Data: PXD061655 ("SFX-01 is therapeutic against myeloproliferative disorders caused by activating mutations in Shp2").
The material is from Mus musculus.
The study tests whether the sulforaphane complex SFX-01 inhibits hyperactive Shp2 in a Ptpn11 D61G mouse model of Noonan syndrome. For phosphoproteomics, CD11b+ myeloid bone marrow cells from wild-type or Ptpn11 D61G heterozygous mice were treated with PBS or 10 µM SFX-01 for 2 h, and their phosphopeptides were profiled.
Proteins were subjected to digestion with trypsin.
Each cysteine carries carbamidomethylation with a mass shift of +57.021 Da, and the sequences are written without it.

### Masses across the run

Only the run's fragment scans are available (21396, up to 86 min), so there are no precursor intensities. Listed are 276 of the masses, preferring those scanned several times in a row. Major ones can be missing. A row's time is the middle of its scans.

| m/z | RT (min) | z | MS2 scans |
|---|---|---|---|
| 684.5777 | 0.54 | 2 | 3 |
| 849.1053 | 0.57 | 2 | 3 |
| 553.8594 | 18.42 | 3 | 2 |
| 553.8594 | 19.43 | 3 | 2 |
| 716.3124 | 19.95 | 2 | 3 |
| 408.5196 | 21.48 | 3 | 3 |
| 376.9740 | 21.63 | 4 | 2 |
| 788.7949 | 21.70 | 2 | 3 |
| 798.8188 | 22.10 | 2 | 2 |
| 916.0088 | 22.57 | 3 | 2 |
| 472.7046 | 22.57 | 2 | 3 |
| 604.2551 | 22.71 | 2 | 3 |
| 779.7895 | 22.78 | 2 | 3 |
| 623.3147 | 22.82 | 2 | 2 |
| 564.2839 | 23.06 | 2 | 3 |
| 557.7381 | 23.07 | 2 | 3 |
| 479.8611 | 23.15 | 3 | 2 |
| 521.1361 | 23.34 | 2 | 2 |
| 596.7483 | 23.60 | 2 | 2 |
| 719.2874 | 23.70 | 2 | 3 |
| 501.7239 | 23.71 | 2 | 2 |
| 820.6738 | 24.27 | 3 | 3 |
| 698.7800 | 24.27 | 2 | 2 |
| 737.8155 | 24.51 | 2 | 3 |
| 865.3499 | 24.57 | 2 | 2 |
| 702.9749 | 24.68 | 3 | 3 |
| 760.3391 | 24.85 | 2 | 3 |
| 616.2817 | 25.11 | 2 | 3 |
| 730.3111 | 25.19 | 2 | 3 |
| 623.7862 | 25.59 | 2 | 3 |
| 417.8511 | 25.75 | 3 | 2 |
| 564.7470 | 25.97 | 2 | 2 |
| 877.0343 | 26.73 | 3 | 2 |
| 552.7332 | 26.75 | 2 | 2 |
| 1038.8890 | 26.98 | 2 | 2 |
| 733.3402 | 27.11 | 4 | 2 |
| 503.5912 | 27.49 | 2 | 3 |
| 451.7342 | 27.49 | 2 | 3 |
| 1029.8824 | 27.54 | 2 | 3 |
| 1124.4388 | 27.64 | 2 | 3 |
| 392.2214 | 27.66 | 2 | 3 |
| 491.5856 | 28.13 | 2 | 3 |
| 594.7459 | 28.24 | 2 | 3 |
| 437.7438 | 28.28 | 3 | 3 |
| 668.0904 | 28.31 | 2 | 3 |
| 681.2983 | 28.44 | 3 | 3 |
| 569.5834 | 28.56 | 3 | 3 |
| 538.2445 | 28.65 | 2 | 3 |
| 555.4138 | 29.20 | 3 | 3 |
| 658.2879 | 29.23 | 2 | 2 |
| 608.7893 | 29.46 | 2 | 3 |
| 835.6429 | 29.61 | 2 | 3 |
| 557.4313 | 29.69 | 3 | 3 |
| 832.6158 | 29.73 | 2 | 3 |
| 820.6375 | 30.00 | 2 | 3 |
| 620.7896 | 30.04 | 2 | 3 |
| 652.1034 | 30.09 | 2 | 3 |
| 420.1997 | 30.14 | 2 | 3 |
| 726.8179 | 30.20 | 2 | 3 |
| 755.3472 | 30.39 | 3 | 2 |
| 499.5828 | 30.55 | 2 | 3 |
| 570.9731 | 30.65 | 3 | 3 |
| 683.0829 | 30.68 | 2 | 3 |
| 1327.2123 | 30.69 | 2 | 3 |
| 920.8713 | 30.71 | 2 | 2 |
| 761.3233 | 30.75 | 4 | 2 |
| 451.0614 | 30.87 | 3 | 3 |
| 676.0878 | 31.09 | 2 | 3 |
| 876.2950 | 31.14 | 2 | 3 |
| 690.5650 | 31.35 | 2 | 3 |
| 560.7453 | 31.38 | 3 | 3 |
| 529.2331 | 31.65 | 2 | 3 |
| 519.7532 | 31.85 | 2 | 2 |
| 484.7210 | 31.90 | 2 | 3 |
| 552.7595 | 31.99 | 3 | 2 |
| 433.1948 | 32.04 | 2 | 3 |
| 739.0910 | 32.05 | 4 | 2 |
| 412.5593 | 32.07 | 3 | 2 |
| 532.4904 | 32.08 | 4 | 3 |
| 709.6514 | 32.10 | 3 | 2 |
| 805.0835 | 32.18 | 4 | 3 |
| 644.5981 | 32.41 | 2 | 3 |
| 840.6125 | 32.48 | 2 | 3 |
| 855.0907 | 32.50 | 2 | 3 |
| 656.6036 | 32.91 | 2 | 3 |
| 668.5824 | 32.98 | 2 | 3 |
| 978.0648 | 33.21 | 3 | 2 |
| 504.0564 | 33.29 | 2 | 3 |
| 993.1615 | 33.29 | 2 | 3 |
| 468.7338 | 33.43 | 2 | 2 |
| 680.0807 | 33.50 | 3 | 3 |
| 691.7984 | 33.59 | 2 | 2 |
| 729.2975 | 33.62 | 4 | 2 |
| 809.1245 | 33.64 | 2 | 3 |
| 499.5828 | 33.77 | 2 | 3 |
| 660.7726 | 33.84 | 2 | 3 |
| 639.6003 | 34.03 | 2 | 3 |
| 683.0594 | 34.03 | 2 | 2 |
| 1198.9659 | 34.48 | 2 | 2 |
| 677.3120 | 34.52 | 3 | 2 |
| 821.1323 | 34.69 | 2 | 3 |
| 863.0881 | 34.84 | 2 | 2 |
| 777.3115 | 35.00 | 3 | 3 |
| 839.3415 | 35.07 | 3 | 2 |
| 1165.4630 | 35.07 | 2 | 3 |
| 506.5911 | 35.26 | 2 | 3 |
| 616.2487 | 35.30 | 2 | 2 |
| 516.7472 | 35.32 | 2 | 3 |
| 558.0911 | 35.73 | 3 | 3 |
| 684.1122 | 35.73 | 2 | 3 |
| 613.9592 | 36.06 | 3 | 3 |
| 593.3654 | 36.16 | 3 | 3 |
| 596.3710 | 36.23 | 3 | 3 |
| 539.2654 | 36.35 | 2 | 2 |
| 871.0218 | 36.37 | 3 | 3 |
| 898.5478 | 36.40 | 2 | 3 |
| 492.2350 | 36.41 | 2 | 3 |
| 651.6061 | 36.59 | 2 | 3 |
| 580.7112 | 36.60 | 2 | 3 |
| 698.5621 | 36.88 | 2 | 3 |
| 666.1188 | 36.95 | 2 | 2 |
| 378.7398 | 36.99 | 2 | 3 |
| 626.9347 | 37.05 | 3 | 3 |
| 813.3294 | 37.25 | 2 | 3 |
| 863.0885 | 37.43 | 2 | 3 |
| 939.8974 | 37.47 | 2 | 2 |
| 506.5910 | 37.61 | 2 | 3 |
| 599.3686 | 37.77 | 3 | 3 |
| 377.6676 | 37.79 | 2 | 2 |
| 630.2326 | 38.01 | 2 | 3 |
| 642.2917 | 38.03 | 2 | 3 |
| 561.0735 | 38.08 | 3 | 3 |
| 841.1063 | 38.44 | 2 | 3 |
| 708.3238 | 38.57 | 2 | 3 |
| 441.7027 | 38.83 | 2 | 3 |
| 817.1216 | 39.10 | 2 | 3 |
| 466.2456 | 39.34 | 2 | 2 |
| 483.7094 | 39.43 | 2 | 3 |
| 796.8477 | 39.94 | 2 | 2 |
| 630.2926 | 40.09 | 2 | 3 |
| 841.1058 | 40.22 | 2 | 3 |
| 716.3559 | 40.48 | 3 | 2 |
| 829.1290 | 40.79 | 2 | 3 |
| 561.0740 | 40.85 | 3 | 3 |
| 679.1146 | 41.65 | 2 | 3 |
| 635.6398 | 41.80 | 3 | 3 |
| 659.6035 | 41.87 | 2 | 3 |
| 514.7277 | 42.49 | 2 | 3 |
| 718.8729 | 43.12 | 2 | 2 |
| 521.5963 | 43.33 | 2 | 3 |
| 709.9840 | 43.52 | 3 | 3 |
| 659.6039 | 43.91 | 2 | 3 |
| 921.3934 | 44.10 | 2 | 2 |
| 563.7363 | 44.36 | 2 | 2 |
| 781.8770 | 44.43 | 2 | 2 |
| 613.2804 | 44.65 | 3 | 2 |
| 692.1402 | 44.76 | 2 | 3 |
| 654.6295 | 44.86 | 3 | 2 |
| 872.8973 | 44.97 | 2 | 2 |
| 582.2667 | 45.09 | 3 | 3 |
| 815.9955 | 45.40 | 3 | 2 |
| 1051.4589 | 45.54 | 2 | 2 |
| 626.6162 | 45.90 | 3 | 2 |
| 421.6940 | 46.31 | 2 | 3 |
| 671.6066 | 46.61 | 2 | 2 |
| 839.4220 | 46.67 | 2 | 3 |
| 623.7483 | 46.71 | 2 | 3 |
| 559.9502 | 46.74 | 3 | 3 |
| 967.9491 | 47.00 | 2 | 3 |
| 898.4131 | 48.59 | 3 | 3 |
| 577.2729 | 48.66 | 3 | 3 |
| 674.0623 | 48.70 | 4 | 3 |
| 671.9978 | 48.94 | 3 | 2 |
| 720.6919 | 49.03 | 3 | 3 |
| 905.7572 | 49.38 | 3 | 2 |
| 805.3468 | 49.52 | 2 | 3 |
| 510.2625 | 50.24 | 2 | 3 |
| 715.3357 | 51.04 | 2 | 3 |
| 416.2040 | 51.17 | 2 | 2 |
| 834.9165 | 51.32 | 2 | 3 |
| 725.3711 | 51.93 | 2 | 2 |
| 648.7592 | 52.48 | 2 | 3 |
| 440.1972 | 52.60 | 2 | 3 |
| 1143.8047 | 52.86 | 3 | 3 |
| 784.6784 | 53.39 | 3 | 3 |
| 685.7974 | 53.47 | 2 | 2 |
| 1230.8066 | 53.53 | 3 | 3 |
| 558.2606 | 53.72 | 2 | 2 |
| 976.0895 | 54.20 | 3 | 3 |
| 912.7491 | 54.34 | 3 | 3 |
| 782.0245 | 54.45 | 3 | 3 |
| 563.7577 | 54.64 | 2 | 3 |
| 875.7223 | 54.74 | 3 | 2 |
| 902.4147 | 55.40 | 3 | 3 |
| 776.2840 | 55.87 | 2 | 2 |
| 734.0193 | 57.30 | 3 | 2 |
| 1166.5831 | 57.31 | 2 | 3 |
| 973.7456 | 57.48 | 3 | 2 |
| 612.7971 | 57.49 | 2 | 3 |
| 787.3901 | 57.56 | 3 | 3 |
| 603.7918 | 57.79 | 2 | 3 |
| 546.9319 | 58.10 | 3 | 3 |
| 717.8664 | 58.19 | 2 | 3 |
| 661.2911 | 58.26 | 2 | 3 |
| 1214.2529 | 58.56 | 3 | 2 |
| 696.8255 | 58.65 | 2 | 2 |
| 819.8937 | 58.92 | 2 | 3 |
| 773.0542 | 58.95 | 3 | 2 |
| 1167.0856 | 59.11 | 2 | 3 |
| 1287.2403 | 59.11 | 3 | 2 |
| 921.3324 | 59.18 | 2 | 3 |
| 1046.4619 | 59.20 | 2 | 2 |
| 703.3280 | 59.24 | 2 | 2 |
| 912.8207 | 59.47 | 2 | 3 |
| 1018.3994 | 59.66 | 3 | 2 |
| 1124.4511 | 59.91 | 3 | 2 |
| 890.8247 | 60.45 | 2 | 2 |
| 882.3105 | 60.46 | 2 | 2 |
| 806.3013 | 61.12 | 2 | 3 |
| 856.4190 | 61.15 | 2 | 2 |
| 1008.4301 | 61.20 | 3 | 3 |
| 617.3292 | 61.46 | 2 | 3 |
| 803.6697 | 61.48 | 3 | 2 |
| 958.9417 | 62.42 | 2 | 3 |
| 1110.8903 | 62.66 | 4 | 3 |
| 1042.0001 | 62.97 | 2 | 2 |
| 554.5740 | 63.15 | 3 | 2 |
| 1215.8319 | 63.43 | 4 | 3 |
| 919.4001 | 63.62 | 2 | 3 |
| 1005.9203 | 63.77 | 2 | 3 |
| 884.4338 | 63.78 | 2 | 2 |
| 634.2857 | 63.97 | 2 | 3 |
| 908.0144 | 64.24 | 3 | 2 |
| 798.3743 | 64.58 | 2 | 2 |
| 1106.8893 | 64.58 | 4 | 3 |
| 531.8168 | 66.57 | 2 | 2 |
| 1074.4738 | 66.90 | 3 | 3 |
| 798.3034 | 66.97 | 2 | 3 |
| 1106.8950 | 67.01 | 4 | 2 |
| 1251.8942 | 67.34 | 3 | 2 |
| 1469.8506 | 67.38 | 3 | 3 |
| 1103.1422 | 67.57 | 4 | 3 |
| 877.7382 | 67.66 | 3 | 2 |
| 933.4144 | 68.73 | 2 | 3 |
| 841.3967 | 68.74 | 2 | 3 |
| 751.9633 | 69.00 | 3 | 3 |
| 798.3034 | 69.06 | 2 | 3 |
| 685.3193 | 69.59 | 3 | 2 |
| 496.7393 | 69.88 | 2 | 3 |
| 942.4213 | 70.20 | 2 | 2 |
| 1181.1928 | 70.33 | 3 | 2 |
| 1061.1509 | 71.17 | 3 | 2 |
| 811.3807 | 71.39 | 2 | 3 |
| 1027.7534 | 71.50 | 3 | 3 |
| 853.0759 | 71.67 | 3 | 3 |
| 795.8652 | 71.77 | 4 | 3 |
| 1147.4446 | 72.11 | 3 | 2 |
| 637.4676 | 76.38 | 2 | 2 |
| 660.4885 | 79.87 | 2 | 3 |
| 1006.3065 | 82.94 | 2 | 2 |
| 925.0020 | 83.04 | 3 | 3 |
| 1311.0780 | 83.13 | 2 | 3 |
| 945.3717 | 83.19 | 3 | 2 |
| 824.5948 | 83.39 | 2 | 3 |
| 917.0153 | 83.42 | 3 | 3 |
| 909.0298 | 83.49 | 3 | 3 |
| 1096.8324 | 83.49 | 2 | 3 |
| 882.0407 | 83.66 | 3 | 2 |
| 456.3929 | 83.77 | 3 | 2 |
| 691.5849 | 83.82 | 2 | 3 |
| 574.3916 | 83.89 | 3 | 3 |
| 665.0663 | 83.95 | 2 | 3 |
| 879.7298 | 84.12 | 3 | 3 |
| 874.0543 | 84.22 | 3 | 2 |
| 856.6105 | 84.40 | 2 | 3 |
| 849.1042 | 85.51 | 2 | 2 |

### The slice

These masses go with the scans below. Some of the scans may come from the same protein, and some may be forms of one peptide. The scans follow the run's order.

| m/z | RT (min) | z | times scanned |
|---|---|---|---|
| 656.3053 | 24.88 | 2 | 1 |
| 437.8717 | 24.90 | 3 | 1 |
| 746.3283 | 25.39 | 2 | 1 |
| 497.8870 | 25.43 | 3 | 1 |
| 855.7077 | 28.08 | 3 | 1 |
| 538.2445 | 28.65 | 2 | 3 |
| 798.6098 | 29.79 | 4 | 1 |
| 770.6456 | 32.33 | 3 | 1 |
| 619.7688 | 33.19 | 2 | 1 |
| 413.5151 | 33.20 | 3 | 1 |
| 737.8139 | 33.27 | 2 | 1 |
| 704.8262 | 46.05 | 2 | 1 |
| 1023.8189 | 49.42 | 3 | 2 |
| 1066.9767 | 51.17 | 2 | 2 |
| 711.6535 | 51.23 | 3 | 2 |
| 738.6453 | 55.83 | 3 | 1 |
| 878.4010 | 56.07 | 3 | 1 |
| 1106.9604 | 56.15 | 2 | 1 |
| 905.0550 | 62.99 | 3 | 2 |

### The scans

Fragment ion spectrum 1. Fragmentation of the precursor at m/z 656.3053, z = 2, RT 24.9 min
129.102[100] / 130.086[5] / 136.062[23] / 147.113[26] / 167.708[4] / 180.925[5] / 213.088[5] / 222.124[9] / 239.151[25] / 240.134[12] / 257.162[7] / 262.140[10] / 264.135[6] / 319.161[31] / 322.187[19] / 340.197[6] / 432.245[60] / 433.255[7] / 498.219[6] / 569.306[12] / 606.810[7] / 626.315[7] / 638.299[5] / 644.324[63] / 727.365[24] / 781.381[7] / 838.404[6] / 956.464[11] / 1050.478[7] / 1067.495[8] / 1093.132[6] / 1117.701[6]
Proposed sequence: KQTQT(+79.97)PDLGDK as its M+1 isotope 0.95 / KQT(+79.97)QTPDLGDK as its M+1 isotope 0.05
The doubt is over which residue is modified.
Protein: Ras-related protein Rab-44 (Rab44, Q8CB87)
Matched peaks for the leading candidate: 129.102 y1-18, 130.086 y1-17, 147.113 y1, 213.088 int PD, 239.151 b2-18, 240.134 b2-17, 257.162 b2, 262.140 y2, 319.161 y3, 340.197 b3-18, 432.245 y4, 498.219 int PDLGD, 569.306 b5-98, 606.810 parent-98^2+, 626.315 y6-18, 644.324 y6, 727.365 y7-98, 781.381 b7-98, 956.464 y9-98

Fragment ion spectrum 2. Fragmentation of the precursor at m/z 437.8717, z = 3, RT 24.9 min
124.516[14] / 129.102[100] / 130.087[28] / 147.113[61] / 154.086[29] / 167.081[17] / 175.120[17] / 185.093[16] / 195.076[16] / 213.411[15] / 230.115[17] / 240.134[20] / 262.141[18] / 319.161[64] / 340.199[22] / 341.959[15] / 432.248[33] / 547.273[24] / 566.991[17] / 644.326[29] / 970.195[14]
Proposed sequence: KQTQT(+79.97)PDLGDK as its M+1 isotope 0.80 / KQT(+79.97)QTPDLGDK as its M+1 isotope 0.20
The doubt is over which residue is modified.
Protein: Ras-related protein Rab-44 (Rab44, Q8CB87)
Matched peaks for the leading candidate: 129.102 y1-18, 130.087 y1-17, 147.113 y1, 230.115 int QT, 240.134 b2-17, 262.141 y2, 319.161 y3, 340.199 b3-18, 432.248 y4, 547.273 y5, 644.326 y6

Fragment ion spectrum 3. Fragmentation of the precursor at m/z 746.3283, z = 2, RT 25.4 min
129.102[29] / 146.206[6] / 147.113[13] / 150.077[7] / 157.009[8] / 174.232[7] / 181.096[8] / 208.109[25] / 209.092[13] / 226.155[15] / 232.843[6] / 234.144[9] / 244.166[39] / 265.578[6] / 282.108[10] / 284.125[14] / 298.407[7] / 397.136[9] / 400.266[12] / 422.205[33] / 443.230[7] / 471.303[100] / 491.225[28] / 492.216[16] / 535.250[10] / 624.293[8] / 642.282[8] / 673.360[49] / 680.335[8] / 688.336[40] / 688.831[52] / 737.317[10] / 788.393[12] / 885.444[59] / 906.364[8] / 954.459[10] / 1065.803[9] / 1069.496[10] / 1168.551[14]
Proposed sequence: QPVDS(+79.97)PDSDARPK 0.99
Protein: Ras-related protein Rab-44 (Rab44, Q8CB87)
Matched peaks: 129.102 y1-18, 147.113 y1, 208.109 b2-18, 209.092 b2-17, 226.155 y2-18, 244.166 y2, 400.266 y3, 422.205 b4-18, 443.230 y8^2+, 471.303 y4, 535.250 y10-98^2+, 624.293 b12-98^2+, 642.282 int PDSDAR, 673.360 y6, 737.317 parent-18^2+, 788.393 y7, 885.444 y8, 954.459 y9-98, 1069.496 y10-98, 1168.551 y11-98

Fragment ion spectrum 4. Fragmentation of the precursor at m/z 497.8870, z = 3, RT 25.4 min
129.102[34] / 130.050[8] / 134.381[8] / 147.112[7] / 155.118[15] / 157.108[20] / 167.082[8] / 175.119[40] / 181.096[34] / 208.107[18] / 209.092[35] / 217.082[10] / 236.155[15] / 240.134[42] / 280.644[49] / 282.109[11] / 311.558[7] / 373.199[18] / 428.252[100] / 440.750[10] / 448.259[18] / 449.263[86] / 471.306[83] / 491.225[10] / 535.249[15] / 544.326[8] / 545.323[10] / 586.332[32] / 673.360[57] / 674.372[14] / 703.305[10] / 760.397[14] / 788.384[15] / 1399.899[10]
The same neutral mass as scan 3, at another charge and at about the same time. Shared peaks include scan 3's y1, y4, y6 and y7.
Proposed sequence: QPVDS(+79.97)PDSDARPK 0.99
Protein: Ras-related protein Rab-44 (Rab44, Q8CB87)
Matched peaks: 129.102 y1-18, 147.112 y1, 208.107 b2-18, 209.092 b2-17, 236.155 y4^2+, 471.306 y4, 535.249 y10-98^2+, 586.332 y5, 673.360 y6, 788.384 y7

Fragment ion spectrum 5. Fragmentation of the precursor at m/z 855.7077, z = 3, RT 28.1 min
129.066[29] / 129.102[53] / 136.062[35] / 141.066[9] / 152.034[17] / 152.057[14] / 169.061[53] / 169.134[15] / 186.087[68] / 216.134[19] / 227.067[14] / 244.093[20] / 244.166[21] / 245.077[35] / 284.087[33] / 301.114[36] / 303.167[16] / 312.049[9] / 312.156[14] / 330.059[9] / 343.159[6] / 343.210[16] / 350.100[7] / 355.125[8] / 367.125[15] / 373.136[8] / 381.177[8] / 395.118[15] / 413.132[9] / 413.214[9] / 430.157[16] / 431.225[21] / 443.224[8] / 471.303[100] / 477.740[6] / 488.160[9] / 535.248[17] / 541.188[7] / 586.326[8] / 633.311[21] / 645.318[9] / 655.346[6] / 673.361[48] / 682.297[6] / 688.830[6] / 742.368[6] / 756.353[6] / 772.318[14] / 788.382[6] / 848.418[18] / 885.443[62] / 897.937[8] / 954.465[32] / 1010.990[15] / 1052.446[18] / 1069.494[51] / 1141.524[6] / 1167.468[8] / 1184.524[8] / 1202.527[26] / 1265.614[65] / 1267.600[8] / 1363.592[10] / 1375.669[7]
Relative to scan 3, this peptide measures about 1073.46 Da heavier. The peaks in common include scan 3's y2, y4, y6, y7, y8 and y8^2+.
Proposed sequence: GQDEQDVSSKQPVDS(+79.97)PDSDARPK 0.99
Protein: Ras-related protein Rab-44 (Rab44, Q8CB87)
Matched peaks: 129.102 y1-18, 169.061 b2-17, 186.087 b2, 216.134 int SK, 227.067 int DE-18, 244.093 int QD, 244.166 y2, 245.077 int DE, 284.087 b3-17, 301.114 b3, 303.167 int SSK, 312.156 int PVD, 343.159 int QDV, 355.125 int QDE-18, 373.136 int QDE, 413.132 b4-17, 430.157 b4, 431.225 int SSKQ, 443.224 y8^2+, 471.303 y4, 477.740 y9-98^2+, 488.160 int DEQD, 535.248 y10-98^2+, 541.188 b5-17, 586.326 y5, 633.311 y12-98^2+, 655.346 y6-18, 673.361 y6, 682.297 y12^2+, 772.318 b7, 788.382 y7, 848.418 y16-98^2+, 885.443 y8, 954.465 y9-98, 1052.446 y9, 1069.494 y10-98, 1141.524 y21-98^2+, 1167.468 y10, 1184.524 b11-18, 1202.527 b11, 1265.614 y12-98, 1363.592 y12

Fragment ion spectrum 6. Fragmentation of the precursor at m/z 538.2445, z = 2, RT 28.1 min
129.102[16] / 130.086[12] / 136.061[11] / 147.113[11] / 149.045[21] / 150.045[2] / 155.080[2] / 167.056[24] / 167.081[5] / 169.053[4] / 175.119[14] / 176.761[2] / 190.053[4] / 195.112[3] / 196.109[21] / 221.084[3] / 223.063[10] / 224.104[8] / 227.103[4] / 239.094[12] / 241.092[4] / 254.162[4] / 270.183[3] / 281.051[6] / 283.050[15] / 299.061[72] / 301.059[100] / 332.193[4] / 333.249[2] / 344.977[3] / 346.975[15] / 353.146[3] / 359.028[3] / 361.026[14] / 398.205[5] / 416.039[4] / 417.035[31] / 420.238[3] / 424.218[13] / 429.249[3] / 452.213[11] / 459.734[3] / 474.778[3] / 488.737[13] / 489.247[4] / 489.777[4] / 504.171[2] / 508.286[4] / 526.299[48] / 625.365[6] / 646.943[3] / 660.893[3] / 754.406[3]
Proposed sequence: GS(+79.97)PEVPPGGAK 0.99
Protein: Ras-related protein Rab-44 (Rab44, Q8CB87)
Matched peaks: 129.102 y1-18, 130.086 y1-17, 147.113 y1, 224.104 b3-98, 332.193 y4, 353.146 b4-98, 429.249 y5, 452.213 b5-98, 526.299 y6, 625.365 y7, 754.406 y8

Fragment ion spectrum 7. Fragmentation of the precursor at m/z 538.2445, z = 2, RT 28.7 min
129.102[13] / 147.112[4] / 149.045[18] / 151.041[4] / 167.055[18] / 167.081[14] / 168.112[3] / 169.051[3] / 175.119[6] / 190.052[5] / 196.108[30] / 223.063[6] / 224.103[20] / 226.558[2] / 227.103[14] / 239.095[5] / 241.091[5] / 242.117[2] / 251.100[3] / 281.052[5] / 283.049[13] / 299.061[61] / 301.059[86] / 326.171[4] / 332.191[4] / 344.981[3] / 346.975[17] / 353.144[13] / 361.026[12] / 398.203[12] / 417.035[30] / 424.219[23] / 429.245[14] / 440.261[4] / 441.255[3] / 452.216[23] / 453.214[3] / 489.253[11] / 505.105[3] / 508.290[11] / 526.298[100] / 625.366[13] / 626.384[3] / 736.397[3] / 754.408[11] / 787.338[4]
The same precursor as scan 6. Shared peaks include that scan's y1, y4, y5, y6, y7 and y8.
Proposed sequence: GS(+79.97)PEVPPGGAK 0.99
Protein: Ras-related protein Rab-44 (Rab44, Q8CB87)
Matched peaks: 129.102 y1-18, 147.112 y1, 224.103 b3-98, 326.171 int PEV, 332.191 y4, 353.144 b4-98, 429.245 y5, 452.216 b5-98, 489.253 parent-98^2+, 526.298 y6, 625.366 y7, 736.397 y8-18, 754.408 y8

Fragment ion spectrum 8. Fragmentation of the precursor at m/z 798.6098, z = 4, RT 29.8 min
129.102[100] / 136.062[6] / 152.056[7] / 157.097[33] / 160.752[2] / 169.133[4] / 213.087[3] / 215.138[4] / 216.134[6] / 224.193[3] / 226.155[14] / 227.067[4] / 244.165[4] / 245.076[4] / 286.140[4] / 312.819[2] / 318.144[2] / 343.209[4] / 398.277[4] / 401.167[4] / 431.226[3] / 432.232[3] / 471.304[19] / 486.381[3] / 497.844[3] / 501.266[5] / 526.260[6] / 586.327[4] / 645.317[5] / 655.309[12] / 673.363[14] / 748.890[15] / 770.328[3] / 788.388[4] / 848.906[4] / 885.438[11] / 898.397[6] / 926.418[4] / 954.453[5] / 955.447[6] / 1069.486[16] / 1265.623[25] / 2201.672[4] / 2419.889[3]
Proposed sequence: GVEDPKGQDEQDVSSKQPVDS(+79.97)PDSDARPK as its M+1 isotope 0.98
Protein: Ras-related protein Rab-44 (Rab44, Q8CB87)
Matched peaks: 129.102 a2, 157.097 b2, 213.087 int DP, 216.134 int SK, 226.155 y2-18, 227.067 int ED-18, 244.165 y2, 245.076 int ED, 286.140 b3, 401.167 b4, 431.226 int SSKQ, 471.304 y4, 526.260 int PKGQD, 586.327 y5, 673.363 y6, 788.388 y7, 885.438 y8, 898.397 y24^3+, 926.418 b9, 954.453 y9-98, 1069.486 y10-98, 1265.623 y12-98

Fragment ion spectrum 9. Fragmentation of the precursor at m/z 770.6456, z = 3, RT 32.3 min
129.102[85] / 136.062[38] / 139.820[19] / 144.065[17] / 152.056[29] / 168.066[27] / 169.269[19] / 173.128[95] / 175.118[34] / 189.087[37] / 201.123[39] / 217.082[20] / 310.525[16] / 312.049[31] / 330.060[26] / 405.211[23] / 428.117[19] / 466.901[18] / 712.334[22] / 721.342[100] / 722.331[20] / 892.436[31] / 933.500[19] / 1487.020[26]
Proposed sequence: DTPPQGEESHS(+79.97)GDGSTLETER as its M+1 isotope 0.30 / DTPPQGEES(+79.97)HSGDGSTLETER as its M+1 isotope 0.20 / another sequence or form 0.50
The doubt is over which residue is modified.
Protein: Condensin complex subunit 2 (Ncaph, Q8C156), if the peptide is right
Matched peaks for the leading candidate: 175.118 y1, 189.087 a2, 217.082 b2, 405.211 y3, 892.436 y8

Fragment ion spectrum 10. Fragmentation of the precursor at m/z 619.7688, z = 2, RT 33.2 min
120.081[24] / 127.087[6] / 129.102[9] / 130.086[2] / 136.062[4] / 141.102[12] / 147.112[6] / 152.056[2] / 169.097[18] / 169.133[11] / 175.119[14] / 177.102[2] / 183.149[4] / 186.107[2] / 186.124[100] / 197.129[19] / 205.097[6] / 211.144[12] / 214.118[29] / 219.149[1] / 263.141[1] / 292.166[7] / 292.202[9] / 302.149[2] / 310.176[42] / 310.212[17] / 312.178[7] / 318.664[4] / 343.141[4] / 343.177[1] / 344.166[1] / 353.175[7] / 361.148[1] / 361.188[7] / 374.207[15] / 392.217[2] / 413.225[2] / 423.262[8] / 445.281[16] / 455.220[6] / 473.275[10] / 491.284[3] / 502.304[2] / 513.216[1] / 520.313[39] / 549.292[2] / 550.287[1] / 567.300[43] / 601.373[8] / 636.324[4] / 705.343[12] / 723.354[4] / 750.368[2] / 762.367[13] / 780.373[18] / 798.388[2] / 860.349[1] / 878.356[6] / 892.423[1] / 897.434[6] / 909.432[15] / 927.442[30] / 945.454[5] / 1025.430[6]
Proposed sequence: NVFGSS(+79.97)PGTHR 0.99
Protein: Ras-related protein Rab-44 (Rab44, Q8CB87)
Matched peaks: 120.081 imm F, 175.119 y1, 177.102 int FG-28, 186.124 a2, 205.097 int FG, 214.118 b2, 312.178 y2, 318.664 y6-98^2+, 343.177 b3-18, 344.166 b3-17, 361.188 b3, 413.225 y3, 513.216 y9^2+, 549.292 y5-18, 567.300 y5, 636.324 y6-98, 723.354 y7-98, 780.373 y8-98, 860.349 y8-18, 878.356 y8, 927.442 y9-98, 1025.430 y9

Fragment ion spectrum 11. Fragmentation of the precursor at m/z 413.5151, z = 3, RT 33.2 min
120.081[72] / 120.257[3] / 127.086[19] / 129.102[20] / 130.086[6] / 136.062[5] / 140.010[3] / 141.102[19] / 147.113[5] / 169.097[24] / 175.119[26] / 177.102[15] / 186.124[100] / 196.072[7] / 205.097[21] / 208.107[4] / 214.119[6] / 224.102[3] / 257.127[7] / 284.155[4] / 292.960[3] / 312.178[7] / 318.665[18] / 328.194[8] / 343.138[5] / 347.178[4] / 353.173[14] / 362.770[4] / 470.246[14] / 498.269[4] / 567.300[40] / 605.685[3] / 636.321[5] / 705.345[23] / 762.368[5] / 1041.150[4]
Same neutral mass as scan 10, at another charge and at about the same time. The peaks in common include that scan's b2, y1, y2 and y5.
Proposed sequence: NVFGSS(+79.97)PGTHR 0.95
Protein: Ras-related protein Rab-44 (Rab44, Q8CB87)
Matched peaks: 120.081 imm F, 175.119 y1, 177.102 int FG-28, 186.124 a2, 205.097 int FG, 214.119 b2, 284.155 y5^2+, 312.178 y2, 318.665 y6-98^2+, 470.246 y4, 567.300 y5, 636.321 y6-98

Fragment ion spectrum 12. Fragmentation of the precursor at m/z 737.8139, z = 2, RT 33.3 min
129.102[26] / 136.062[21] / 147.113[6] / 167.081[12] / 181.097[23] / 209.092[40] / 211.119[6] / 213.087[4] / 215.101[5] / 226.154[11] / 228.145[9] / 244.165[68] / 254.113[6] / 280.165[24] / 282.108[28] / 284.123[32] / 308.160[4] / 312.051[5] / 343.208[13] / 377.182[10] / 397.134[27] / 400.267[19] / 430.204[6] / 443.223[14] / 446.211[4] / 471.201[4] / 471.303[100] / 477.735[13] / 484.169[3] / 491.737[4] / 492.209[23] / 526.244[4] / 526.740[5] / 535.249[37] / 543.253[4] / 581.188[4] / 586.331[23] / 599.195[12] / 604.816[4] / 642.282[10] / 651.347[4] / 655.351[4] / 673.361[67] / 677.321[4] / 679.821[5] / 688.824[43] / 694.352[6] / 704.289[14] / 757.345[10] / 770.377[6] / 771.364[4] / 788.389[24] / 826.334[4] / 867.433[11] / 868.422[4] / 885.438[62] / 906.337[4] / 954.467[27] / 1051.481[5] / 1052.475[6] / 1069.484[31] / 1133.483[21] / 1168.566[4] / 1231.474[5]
Against scan 4, the neutral mass is about 17.03 Da lighter. The peaks in common include that scan's y1, y4, y5, y6 and y7.
Proposed sequence: (-17.03)-QPVDS(+79.97)PDSDARPK 0.99
Protein: Ras-related protein Rab-44 (Rab44, Q8CB87)
Matched peaks: 129.102 y1-18, 147.113 y1, 181.097 a2, 209.092 b2, 213.087 int PD, 215.101 int VD, 226.154 y2-18, 228.145 int AR, 244.165 y2, 280.165 a3, 308.160 b3, 400.267 y3, 430.204 int SDAR, 443.223 y8^2+, 471.303 y4, 477.735 y9-98^2+, 492.209 b5-98, 535.249 y10-98^2+, 586.331 y5, 642.282 int PDSDAR, 655.351 y6-18, 673.361 y6, 688.824 parent-98^2+, 704.289 b7-98, 770.377 y7-18, 771.364 y7-17, 788.389 y7, 867.433 y8-18, 868.422 y8-17, 885.438 y8, 954.467 y9-98, 1069.484 y10-98, 1133.483 b11-98, 1168.566 y11-98

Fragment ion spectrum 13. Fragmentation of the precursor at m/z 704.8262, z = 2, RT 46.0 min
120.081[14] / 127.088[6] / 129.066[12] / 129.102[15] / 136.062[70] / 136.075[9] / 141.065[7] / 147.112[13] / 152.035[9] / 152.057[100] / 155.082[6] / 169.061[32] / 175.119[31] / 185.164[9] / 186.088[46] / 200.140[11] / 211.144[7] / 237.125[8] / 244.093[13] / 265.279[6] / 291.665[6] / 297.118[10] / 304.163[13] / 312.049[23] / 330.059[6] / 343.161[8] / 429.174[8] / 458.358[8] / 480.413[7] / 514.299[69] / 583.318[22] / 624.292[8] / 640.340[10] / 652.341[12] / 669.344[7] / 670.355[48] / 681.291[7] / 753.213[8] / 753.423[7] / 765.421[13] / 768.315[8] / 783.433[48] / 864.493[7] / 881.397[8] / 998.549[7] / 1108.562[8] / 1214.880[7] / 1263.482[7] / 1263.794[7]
Proposed sequence: GQQDVLSS(+79.97)PLER 0.99
Protein: Condensin complex subunit 2 (Ncaph, Q8C156)
Matched peaks: 169.061 b2-17, 175.119 y1, 186.088 b2, 211.144 int PL, 244.093 int QD, 297.118 b3-17, 304.163 y2, 343.161 int QDV, 429.174 b4, 514.299 y4, 583.318 y5-98, 624.292 b6-17, 670.355 y6-98, 681.291 y5, 768.315 y6, 783.433 y7-98, 881.397 y7

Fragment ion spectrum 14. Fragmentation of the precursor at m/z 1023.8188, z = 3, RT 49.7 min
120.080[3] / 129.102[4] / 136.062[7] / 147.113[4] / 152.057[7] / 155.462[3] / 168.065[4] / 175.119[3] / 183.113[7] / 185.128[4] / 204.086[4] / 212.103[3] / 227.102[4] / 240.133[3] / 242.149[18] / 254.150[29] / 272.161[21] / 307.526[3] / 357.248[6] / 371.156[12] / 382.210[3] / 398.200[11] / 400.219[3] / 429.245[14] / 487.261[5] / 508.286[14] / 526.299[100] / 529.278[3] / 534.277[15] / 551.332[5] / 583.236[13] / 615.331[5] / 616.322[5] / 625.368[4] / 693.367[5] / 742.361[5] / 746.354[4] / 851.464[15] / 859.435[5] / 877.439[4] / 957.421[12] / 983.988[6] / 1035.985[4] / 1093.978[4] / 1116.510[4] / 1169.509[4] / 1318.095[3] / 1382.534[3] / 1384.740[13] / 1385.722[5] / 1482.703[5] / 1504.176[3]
Proposed sequence: ISALQFSQEPASDPDPGPRGS(+79.97)PEVPPGGAK as its M+1 isotope 0.90
Protein: Ras-related protein Rab-44 (Rab44, Q8CB87)
Matched peaks: 120.080 imm F, 129.102 y1-18, 147.113 y1, 183.113 b2-18, 185.128 int AL, 212.103 int PGG, 227.102 int EP, 242.149 int LQ, 254.150 b3-18, 272.161 b3, 371.156 int PASD, 400.219 int SALQ, 429.245 y5, 526.299 y6, 583.236 int PASDPD, 625.368 y7, 851.464 y9, 983.988 y21-98^2+, 1384.740 y15-98, 1482.703 y15

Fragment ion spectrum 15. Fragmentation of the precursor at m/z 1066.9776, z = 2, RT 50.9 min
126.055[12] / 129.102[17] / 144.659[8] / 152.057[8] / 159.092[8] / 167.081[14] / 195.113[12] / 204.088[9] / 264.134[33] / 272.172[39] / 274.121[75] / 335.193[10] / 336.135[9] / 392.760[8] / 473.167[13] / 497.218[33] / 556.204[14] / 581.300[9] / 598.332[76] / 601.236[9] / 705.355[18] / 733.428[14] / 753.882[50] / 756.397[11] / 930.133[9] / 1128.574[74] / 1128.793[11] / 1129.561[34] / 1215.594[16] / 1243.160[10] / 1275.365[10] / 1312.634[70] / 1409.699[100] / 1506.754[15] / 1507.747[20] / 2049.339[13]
Proposed sequence: LCWS(+79.97)PPPSPSSTSAPQTPR 0.99
Protein: Ras-related protein Rab-44 (Rab44, Q8CB87)
Matched peaks: 159.092 imm W, 195.113 int PP, 272.172 y2, 274.121 b2, 581.300 y5-17, 598.332 y5, 705.355 y14^2+, 753.882 y15^2+, 756.397 y7, 1128.574 y11, 1215.594 y12, 1312.634 y13, 1409.699 y14, 1506.754 y15, 1507.747 y15 13C

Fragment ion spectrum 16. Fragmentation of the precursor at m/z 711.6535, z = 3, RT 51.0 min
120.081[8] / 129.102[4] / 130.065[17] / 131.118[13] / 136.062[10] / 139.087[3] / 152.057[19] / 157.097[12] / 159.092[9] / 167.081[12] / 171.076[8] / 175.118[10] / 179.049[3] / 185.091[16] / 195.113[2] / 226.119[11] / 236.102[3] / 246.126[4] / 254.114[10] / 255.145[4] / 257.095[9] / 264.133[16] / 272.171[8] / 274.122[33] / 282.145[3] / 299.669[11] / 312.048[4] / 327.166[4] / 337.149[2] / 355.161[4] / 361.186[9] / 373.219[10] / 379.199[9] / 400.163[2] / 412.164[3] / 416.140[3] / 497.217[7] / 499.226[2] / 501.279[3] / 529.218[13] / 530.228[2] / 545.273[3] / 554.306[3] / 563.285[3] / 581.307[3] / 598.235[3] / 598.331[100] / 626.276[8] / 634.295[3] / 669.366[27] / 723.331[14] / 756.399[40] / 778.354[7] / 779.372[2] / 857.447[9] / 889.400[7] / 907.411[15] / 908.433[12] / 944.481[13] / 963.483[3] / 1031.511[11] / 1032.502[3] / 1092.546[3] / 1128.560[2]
The same neutral mass as scan 15, at another charge and at about the same time. Shared peaks include that scan's b2, y2, y5, y7 and y11.
Proposed sequence: LCWS(+79.97)PPPSPSSTSAPQTPR 0.95 / LCWSPPPS(+79.97)PSSTSAPQTPR 0.05
The doubt is over which residue is modified.
Protein: Ras-related protein Rab-44 (Rab44, Q8CB87)
Matched peaks for the leading candidate: 157.097 int PS-28, 159.092 imm W, 167.081 int PS-18, 175.118 y1, 185.091 int PS, 195.113 int PP, 226.119 int PQ, 246.126 a2, 255.145 y2-17, 264.133 int PPS-18, 272.171 y2, 274.122 b2, 282.145 int PPS, 299.669 y5^2+, 327.166 int PQT, 373.219 y3, 379.199 int PPPS, 501.279 y4, 529.218 b4-98, 563.285 int PPPSPS, 581.307 y5-17, 598.331 y5, 626.276 b5-98, 669.366 y6, 723.331 b6-98, 756.399 y7, 857.447 y8, 907.411 b8-98, 944.481 y9, 1031.511 y10, 1128.560 y11

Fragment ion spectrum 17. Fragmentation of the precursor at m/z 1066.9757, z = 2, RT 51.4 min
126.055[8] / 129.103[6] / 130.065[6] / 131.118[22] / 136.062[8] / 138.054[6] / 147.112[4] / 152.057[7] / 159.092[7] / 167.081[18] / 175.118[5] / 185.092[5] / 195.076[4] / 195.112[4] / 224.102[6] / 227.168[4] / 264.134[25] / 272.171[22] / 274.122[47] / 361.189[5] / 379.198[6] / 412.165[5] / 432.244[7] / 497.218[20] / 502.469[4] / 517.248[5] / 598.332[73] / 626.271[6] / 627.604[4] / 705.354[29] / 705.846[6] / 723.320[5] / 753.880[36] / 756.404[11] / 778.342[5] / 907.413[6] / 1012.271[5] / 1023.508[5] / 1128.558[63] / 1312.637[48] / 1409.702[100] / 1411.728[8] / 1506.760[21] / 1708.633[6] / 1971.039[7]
The same neutral mass as scan 16, at another charge and at about the same time. Recurring here: that scan's b2, y1, y2, y5, y7 and y11.
Proposed sequence: LCWS(+79.97)PPPSPSSTSAPQTPR 0.99
Protein: Ras-related protein Rab-44 (Rab44, Q8CB87)
Matched peaks: 159.092 imm W, 167.081 int PS-18, 175.118 y1, 185.092 int PS, 195.112 int PP, 272.171 y2, 274.122 b2, 379.198 int PPPS, 598.332 y5, 626.271 b5-98, 705.354 y14^2+, 723.320 b6-98, 753.880 y15^2+, 756.404 y7, 907.413 b8-98, 1128.558 y11, 1312.637 y13, 1409.702 y14, 1506.760 y15

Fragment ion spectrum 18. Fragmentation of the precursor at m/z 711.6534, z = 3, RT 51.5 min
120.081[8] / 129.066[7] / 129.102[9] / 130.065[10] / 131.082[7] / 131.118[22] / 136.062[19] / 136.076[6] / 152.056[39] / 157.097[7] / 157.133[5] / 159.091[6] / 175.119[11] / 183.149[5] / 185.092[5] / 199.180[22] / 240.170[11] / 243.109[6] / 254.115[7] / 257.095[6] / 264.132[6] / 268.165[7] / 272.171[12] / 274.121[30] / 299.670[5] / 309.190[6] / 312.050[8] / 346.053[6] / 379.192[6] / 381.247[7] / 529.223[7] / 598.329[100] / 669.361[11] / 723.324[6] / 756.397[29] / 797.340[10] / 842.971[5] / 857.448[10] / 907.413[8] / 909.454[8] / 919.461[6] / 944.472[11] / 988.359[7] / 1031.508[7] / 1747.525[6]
The same precursor as scan 16. Recurring here: scan 16's y2, y5, y5^2+, y6, y7, y8, y9 and y10.
Proposed sequence: LCWS(+79.97)PPPSPSSTSAPQTPR 0.80 / LCWSPPPS(+79.97)PSSTSAPQTPR 0.20
The doubt is over which residue is modified.
Protein: Ras-related protein Rab-44 (Rab44, Q8CB87)
Matched peaks for the leading candidate: 157.097 int PS-28, 159.091 imm W, 175.119 y1, 185.092 int PS, 272.171 y2, 274.121 b2, 299.670 y5^2+, 529.223 b4-98, 598.329 y5, 669.361 y6, 723.324 b6-98, 756.397 y7, 857.448 y8, 907.413 b8-98, 944.472 y9, 1031.508 y10

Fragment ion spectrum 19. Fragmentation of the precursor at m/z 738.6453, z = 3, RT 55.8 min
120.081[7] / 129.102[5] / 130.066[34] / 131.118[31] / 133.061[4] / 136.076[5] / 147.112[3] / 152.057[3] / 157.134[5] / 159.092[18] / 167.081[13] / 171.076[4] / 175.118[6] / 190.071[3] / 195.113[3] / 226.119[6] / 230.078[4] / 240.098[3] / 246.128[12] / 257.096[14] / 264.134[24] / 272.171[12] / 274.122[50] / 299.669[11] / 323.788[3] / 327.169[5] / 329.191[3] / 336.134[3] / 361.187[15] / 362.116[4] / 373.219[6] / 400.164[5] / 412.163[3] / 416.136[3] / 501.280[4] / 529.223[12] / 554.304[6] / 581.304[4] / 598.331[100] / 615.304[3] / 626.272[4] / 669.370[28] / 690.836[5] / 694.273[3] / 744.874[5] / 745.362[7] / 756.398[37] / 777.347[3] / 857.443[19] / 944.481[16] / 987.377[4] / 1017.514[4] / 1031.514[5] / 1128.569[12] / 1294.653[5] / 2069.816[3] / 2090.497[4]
Proposed sequence: LCWS(+79.97)PPPS(+79.97)PSSTSAPQTPR as its M+1 isotope 0.99
Protein: Ras-related protein Rab-44 (Rab44, Q8CB87)
Matched peaks: 159.092 imm W, 175.118 y1, 195.113 int PP, 226.119 int PQ, 246.128 a2, 272.171 y2, 274.122 b2, 299.669 y5^2+, 327.169 int PQT, 373.219 y3, 501.280 y4, 529.223 b4-98, 581.304 y5-17, 598.331 y5, 626.272 b5-98, 669.370 y6, 744.874 y15-98^2+, 756.398 y7, 857.443 y8, 944.481 y9, 987.377 b8-98, 1031.514 y10, 1128.569 y11, 1294.653 y13-98

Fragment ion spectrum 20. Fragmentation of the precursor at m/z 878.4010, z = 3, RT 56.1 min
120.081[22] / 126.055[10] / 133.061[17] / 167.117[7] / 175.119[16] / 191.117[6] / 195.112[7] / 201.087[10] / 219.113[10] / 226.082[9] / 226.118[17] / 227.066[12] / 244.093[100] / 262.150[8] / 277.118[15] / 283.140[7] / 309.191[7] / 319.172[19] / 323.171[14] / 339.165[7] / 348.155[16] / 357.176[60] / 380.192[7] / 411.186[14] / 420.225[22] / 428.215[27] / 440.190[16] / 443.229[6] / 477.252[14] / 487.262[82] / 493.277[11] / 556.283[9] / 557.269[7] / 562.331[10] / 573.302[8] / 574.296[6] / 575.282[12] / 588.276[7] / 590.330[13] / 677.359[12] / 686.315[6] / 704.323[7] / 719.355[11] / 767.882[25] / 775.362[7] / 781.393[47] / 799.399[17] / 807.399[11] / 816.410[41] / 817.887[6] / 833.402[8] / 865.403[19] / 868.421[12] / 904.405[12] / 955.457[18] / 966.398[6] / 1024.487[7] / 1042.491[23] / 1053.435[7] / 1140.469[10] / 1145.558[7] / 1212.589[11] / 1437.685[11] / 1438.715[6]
Proposed sequence: DQLAFEAEPPPQGLSSSPQS(+79.97)PAGSR 0.80 / DQLAFEAEPPPQGLSSS(+79.97)PQSPAGSR 0.15
The doubt is over which residue is modified.
Protein: Ras-related protein Rab-44 (Rab44, Q8CB87)
Matched peaks for the leading candidate: 120.081 imm F, 167.117 int PP-28, 175.119 y1, 191.117 int AF-28, 195.112 int PP, 201.087 int EA, 219.113 int AF, 226.082 b2-18, 226.118 int PQ, 227.066 b2-17, 244.093 b2, 262.150 y2, 277.118 int FE, 283.140 int PQG, 319.172 y3, 323.171 int PPQ, 339.165 b3-18, 348.155 int AFE, 357.176 b3, 380.192 int PPQG, 411.186 b4-17, 420.225 int PPPQ, 428.215 b4, 440.190 y8^2+, 487.262 y5, 493.277 int PPQGL, 556.283 y6-98, 557.269 b5-18, 575.282 b5, 590.330 int PPPQGL, 686.315 b6-18, 704.323 b6, 719.355 y15-98^2+, 767.882 y16-98^2+, 775.362 b7, 781.393 y8-98, 816.410 y17-98^2+, 865.403 y17^2+, 868.421 y9-98, 904.405 b8, 955.457 y10-98, 966.398 y9, 1042.491 y11-98, 1053.435 y10, 1140.469 y11, 1212.589 y13-98

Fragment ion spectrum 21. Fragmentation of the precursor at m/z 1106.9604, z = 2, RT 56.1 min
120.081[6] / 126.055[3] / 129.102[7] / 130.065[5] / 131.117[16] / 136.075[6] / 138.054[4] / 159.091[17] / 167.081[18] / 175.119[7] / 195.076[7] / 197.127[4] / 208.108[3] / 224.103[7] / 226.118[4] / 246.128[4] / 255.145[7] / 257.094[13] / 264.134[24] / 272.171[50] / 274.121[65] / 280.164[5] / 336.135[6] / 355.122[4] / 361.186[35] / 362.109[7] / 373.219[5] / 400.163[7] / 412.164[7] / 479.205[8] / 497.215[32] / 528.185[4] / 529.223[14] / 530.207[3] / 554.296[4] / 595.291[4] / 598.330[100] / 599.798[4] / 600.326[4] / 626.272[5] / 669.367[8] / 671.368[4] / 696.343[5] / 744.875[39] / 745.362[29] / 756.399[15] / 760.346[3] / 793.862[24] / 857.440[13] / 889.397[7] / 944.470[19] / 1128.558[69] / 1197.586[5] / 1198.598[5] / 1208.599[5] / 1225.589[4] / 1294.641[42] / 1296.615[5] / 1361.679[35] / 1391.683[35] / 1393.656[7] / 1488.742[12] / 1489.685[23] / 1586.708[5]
Relative to scan 15, the neutral mass is about 79.97 Da heavier. The peaks in common include that scan's b2, y2, y5, y7 and y11. Shifted by that mass, divided by the ion's charge: scan 15's y15 to 1586.708, y15^2+ to 793.862.
Proposed sequence: LCWS(+79.97)PPPS(+79.97)PSSTSAPQTPR 0.99
Protein: Ras-related protein Rab-44 (Rab44, Q8CB87)
Matched peaks: 159.091 imm W, 175.119 y1, 226.118 int PQ, 246.128 a2, 255.145 y2-17, 272.171 y2, 274.121 b2, 362.109 int S(+79.97)PP, 373.219 y3, 529.223 b4-98, 598.330 y5, 626.272 b5-98, 669.367 y6, 696.343 y14-98^2+, 744.875 y15-98^2+, 756.399 y7, 793.862 y15^2+, 857.440 y8, 944.470 y9, 1128.558 y11, 1197.586 y12-98, 1198.598 y12-98 13C, 1294.641 y13-98, 1391.683 y14-98, 1488.742 y15-98, 1586.708 y15

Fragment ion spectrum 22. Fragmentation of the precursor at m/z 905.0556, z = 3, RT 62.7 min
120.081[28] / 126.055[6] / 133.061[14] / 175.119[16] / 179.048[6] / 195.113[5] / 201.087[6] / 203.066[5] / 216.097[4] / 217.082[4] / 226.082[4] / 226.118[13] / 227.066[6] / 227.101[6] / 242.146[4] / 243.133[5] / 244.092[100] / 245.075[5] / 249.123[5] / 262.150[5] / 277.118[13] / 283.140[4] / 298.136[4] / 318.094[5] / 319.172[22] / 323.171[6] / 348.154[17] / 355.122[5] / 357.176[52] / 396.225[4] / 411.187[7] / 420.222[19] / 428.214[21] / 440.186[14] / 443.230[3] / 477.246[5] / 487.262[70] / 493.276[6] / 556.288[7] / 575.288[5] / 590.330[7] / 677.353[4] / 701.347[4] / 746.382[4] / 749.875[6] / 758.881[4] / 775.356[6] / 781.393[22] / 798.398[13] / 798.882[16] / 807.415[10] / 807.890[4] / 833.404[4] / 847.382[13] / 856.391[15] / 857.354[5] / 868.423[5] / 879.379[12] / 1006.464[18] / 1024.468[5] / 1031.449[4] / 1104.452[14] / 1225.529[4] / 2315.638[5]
Proposed sequence: DQLAFEAEPPPQGLS(+79.97)SSPQS(+79.97)PAGSR 0.65 / DQLAFEAEPPPQGLSS(+79.97)SPQS(+79.97)PAGSR 0.35
The doubt is over which residue is modified.
Protein: Ras-related protein Rab-44 (Rab44, Q8CB87)
Matched peaks for the leading candidate: 120.081 imm F, 175.119 y1, 195.113 int PP, 201.087 int EA, 216.097 a2, 226.082 b2-18, 226.118 int PQ, 227.066 b2-17, 227.101 int EP, 244.092 b2, 249.123 int FE-28, 262.150 y2, 277.118 int FE, 283.140 int PQG, 298.136 int AEP, 319.172 y3, 323.171 int PPQ, 348.154 int AFE, 357.176 b3, 396.225 int PQGL, 411.187 b4-17, 420.222 int PPPQ, 428.214 b4, 440.186 y8^2+, 477.246 int PPPQG, 487.262 y5, 493.276 int PPQGL, 556.288 y6-98, 590.330 int PPPQGL, 775.356 b7, 781.393 y8-98, 856.391 y17-98^2+, 868.423 y9-98, 879.379 y8

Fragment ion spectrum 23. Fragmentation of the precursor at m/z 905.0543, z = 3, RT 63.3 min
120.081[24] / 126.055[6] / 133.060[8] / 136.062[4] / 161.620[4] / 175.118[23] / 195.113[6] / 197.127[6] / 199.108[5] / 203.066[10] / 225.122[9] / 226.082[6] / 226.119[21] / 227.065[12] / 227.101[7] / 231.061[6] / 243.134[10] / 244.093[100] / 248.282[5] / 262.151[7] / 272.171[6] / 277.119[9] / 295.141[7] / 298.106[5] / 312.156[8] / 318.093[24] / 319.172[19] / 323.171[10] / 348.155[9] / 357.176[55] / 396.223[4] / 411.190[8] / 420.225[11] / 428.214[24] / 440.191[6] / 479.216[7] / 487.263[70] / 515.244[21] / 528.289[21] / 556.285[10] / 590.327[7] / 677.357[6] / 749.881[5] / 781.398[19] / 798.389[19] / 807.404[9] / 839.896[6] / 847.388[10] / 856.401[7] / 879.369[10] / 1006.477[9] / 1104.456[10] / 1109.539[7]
Proposed sequence: DQLAFEAEPPPQGLSSS(+79.97)PQS(+79.97)PAGSR 0.45 / DQLAFEAEPPPQGLS(+79.97)SSPQS(+79.97)PAGSR 0.25 / DQLAFEAEPPPQGLSS(+79.97)SPQS(+79.97)PAGSR 0.20
The doubt is over which residue is modified.
Protein: Ras-related protein Rab-44 (Rab44, Q8CB87)
Matched peaks for the leading candidate: 120.081 imm F, 175.118 y1, 195.113 int PP, 199.108 int EP-28, 226.082 b2-18, 226.119 int PQ, 227.065 b2-17, 227.101 int EP, 244.093 b2, 262.151 y2, 277.119 int FE, 319.172 y3, 323.171 int PPQ, 348.155 int AFE, 357.176 b3, 396.223 int PQGL, 411.190 b4-17, 420.225 int PPPQ, 428.214 b4, 440.191 y8^2+, 487.263 y5, 556.285 y6-98, 590.327 int PPPQGL, 781.398 y8-98, 856.401 y17-98^2+, 879.369 y8

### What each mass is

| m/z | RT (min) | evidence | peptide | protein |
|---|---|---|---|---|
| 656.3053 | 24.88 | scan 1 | KQTQT(+79.97)PDLGDK as its M+1 isotope (site uncertain) | Rab44 |
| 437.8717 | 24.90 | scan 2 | KQTQT(+79.97)PDLGDK as its M+1 isotope (site uncertain) | Rab44 |
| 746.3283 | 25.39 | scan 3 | QPVDS(+79.97)PDSDARPK | Rab44 |
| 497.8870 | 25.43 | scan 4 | QPVDS(+79.97)PDSDARPK | Rab44 |
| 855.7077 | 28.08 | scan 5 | GQDEQDVSSKQPVDS(+79.97)PDSDARPK | Rab44 |
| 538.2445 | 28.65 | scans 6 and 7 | GS(+79.97)PEVPPGGAK | Rab44 |
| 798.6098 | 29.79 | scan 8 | GVEDPKGQDEQDVSSKQPVDS(+79.97)PDSDARPK as its M+1 isotope | Rab44 |
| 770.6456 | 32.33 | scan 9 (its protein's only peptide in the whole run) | DTPPQGEESHS(+79.97)GDGSTLETER as its M+1 isotope (only a guess) | Ncaph, if the peptide is right (rests on one peptide) |
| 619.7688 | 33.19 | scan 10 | NVFGSS(+79.97)PGTHR | Rab44 |
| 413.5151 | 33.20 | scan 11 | NVFGSS(+79.97)PGTHR | Rab44 |
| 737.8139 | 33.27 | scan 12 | (-17.03)-QPVDS(+79.97)PDSDARPK | Rab44 |
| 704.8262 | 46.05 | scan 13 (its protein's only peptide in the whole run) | GQQDVLSS(+79.97)PLER | Ncaph (rests on one peptide) |
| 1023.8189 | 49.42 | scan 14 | ISALQFSQEPASDPDPGPRGS(+79.97)PEVPPGGAK as its M+1 isotope | Rab44 |
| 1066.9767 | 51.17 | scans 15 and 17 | LCWS(+79.97)PPPSPSSTSAPQTPR | Rab44 |
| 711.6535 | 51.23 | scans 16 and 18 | LCWS(+79.97)PPPSPSSTSAPQTPR (site uncertain) | Rab44 |
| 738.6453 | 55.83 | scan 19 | LCWS(+79.97)PPPS(+79.97)PSSTSAPQTPR as its M+1 isotope | Rab44 |
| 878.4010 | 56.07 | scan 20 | DQLAFEAEPPPQGLSSSPQS(+79.97)PAGSR (site uncertain) | Rab44 |
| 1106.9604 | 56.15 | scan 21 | LCWS(+79.97)PPPS(+79.97)PSSTSAPQTPR | Rab44 |
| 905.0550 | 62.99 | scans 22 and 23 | DQLAFEAEPPPQGLS(+79.97)SSPQS(+79.97)PAGSR (site uncertain) | Rab44 |

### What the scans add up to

- Scans 1, 2, 3, 4, 5, 6, 7, 8, 10, 11, 12, 14, 15, 16, 17, 18, 19, 20, 21, 22 and 23: 9 peptides of Ras-related protein Rab-44 (Rab44, Q8CB87). These scans cover residues 107-117, 388-406, 416-445, 449-477 and 501-536 of its 973 residues.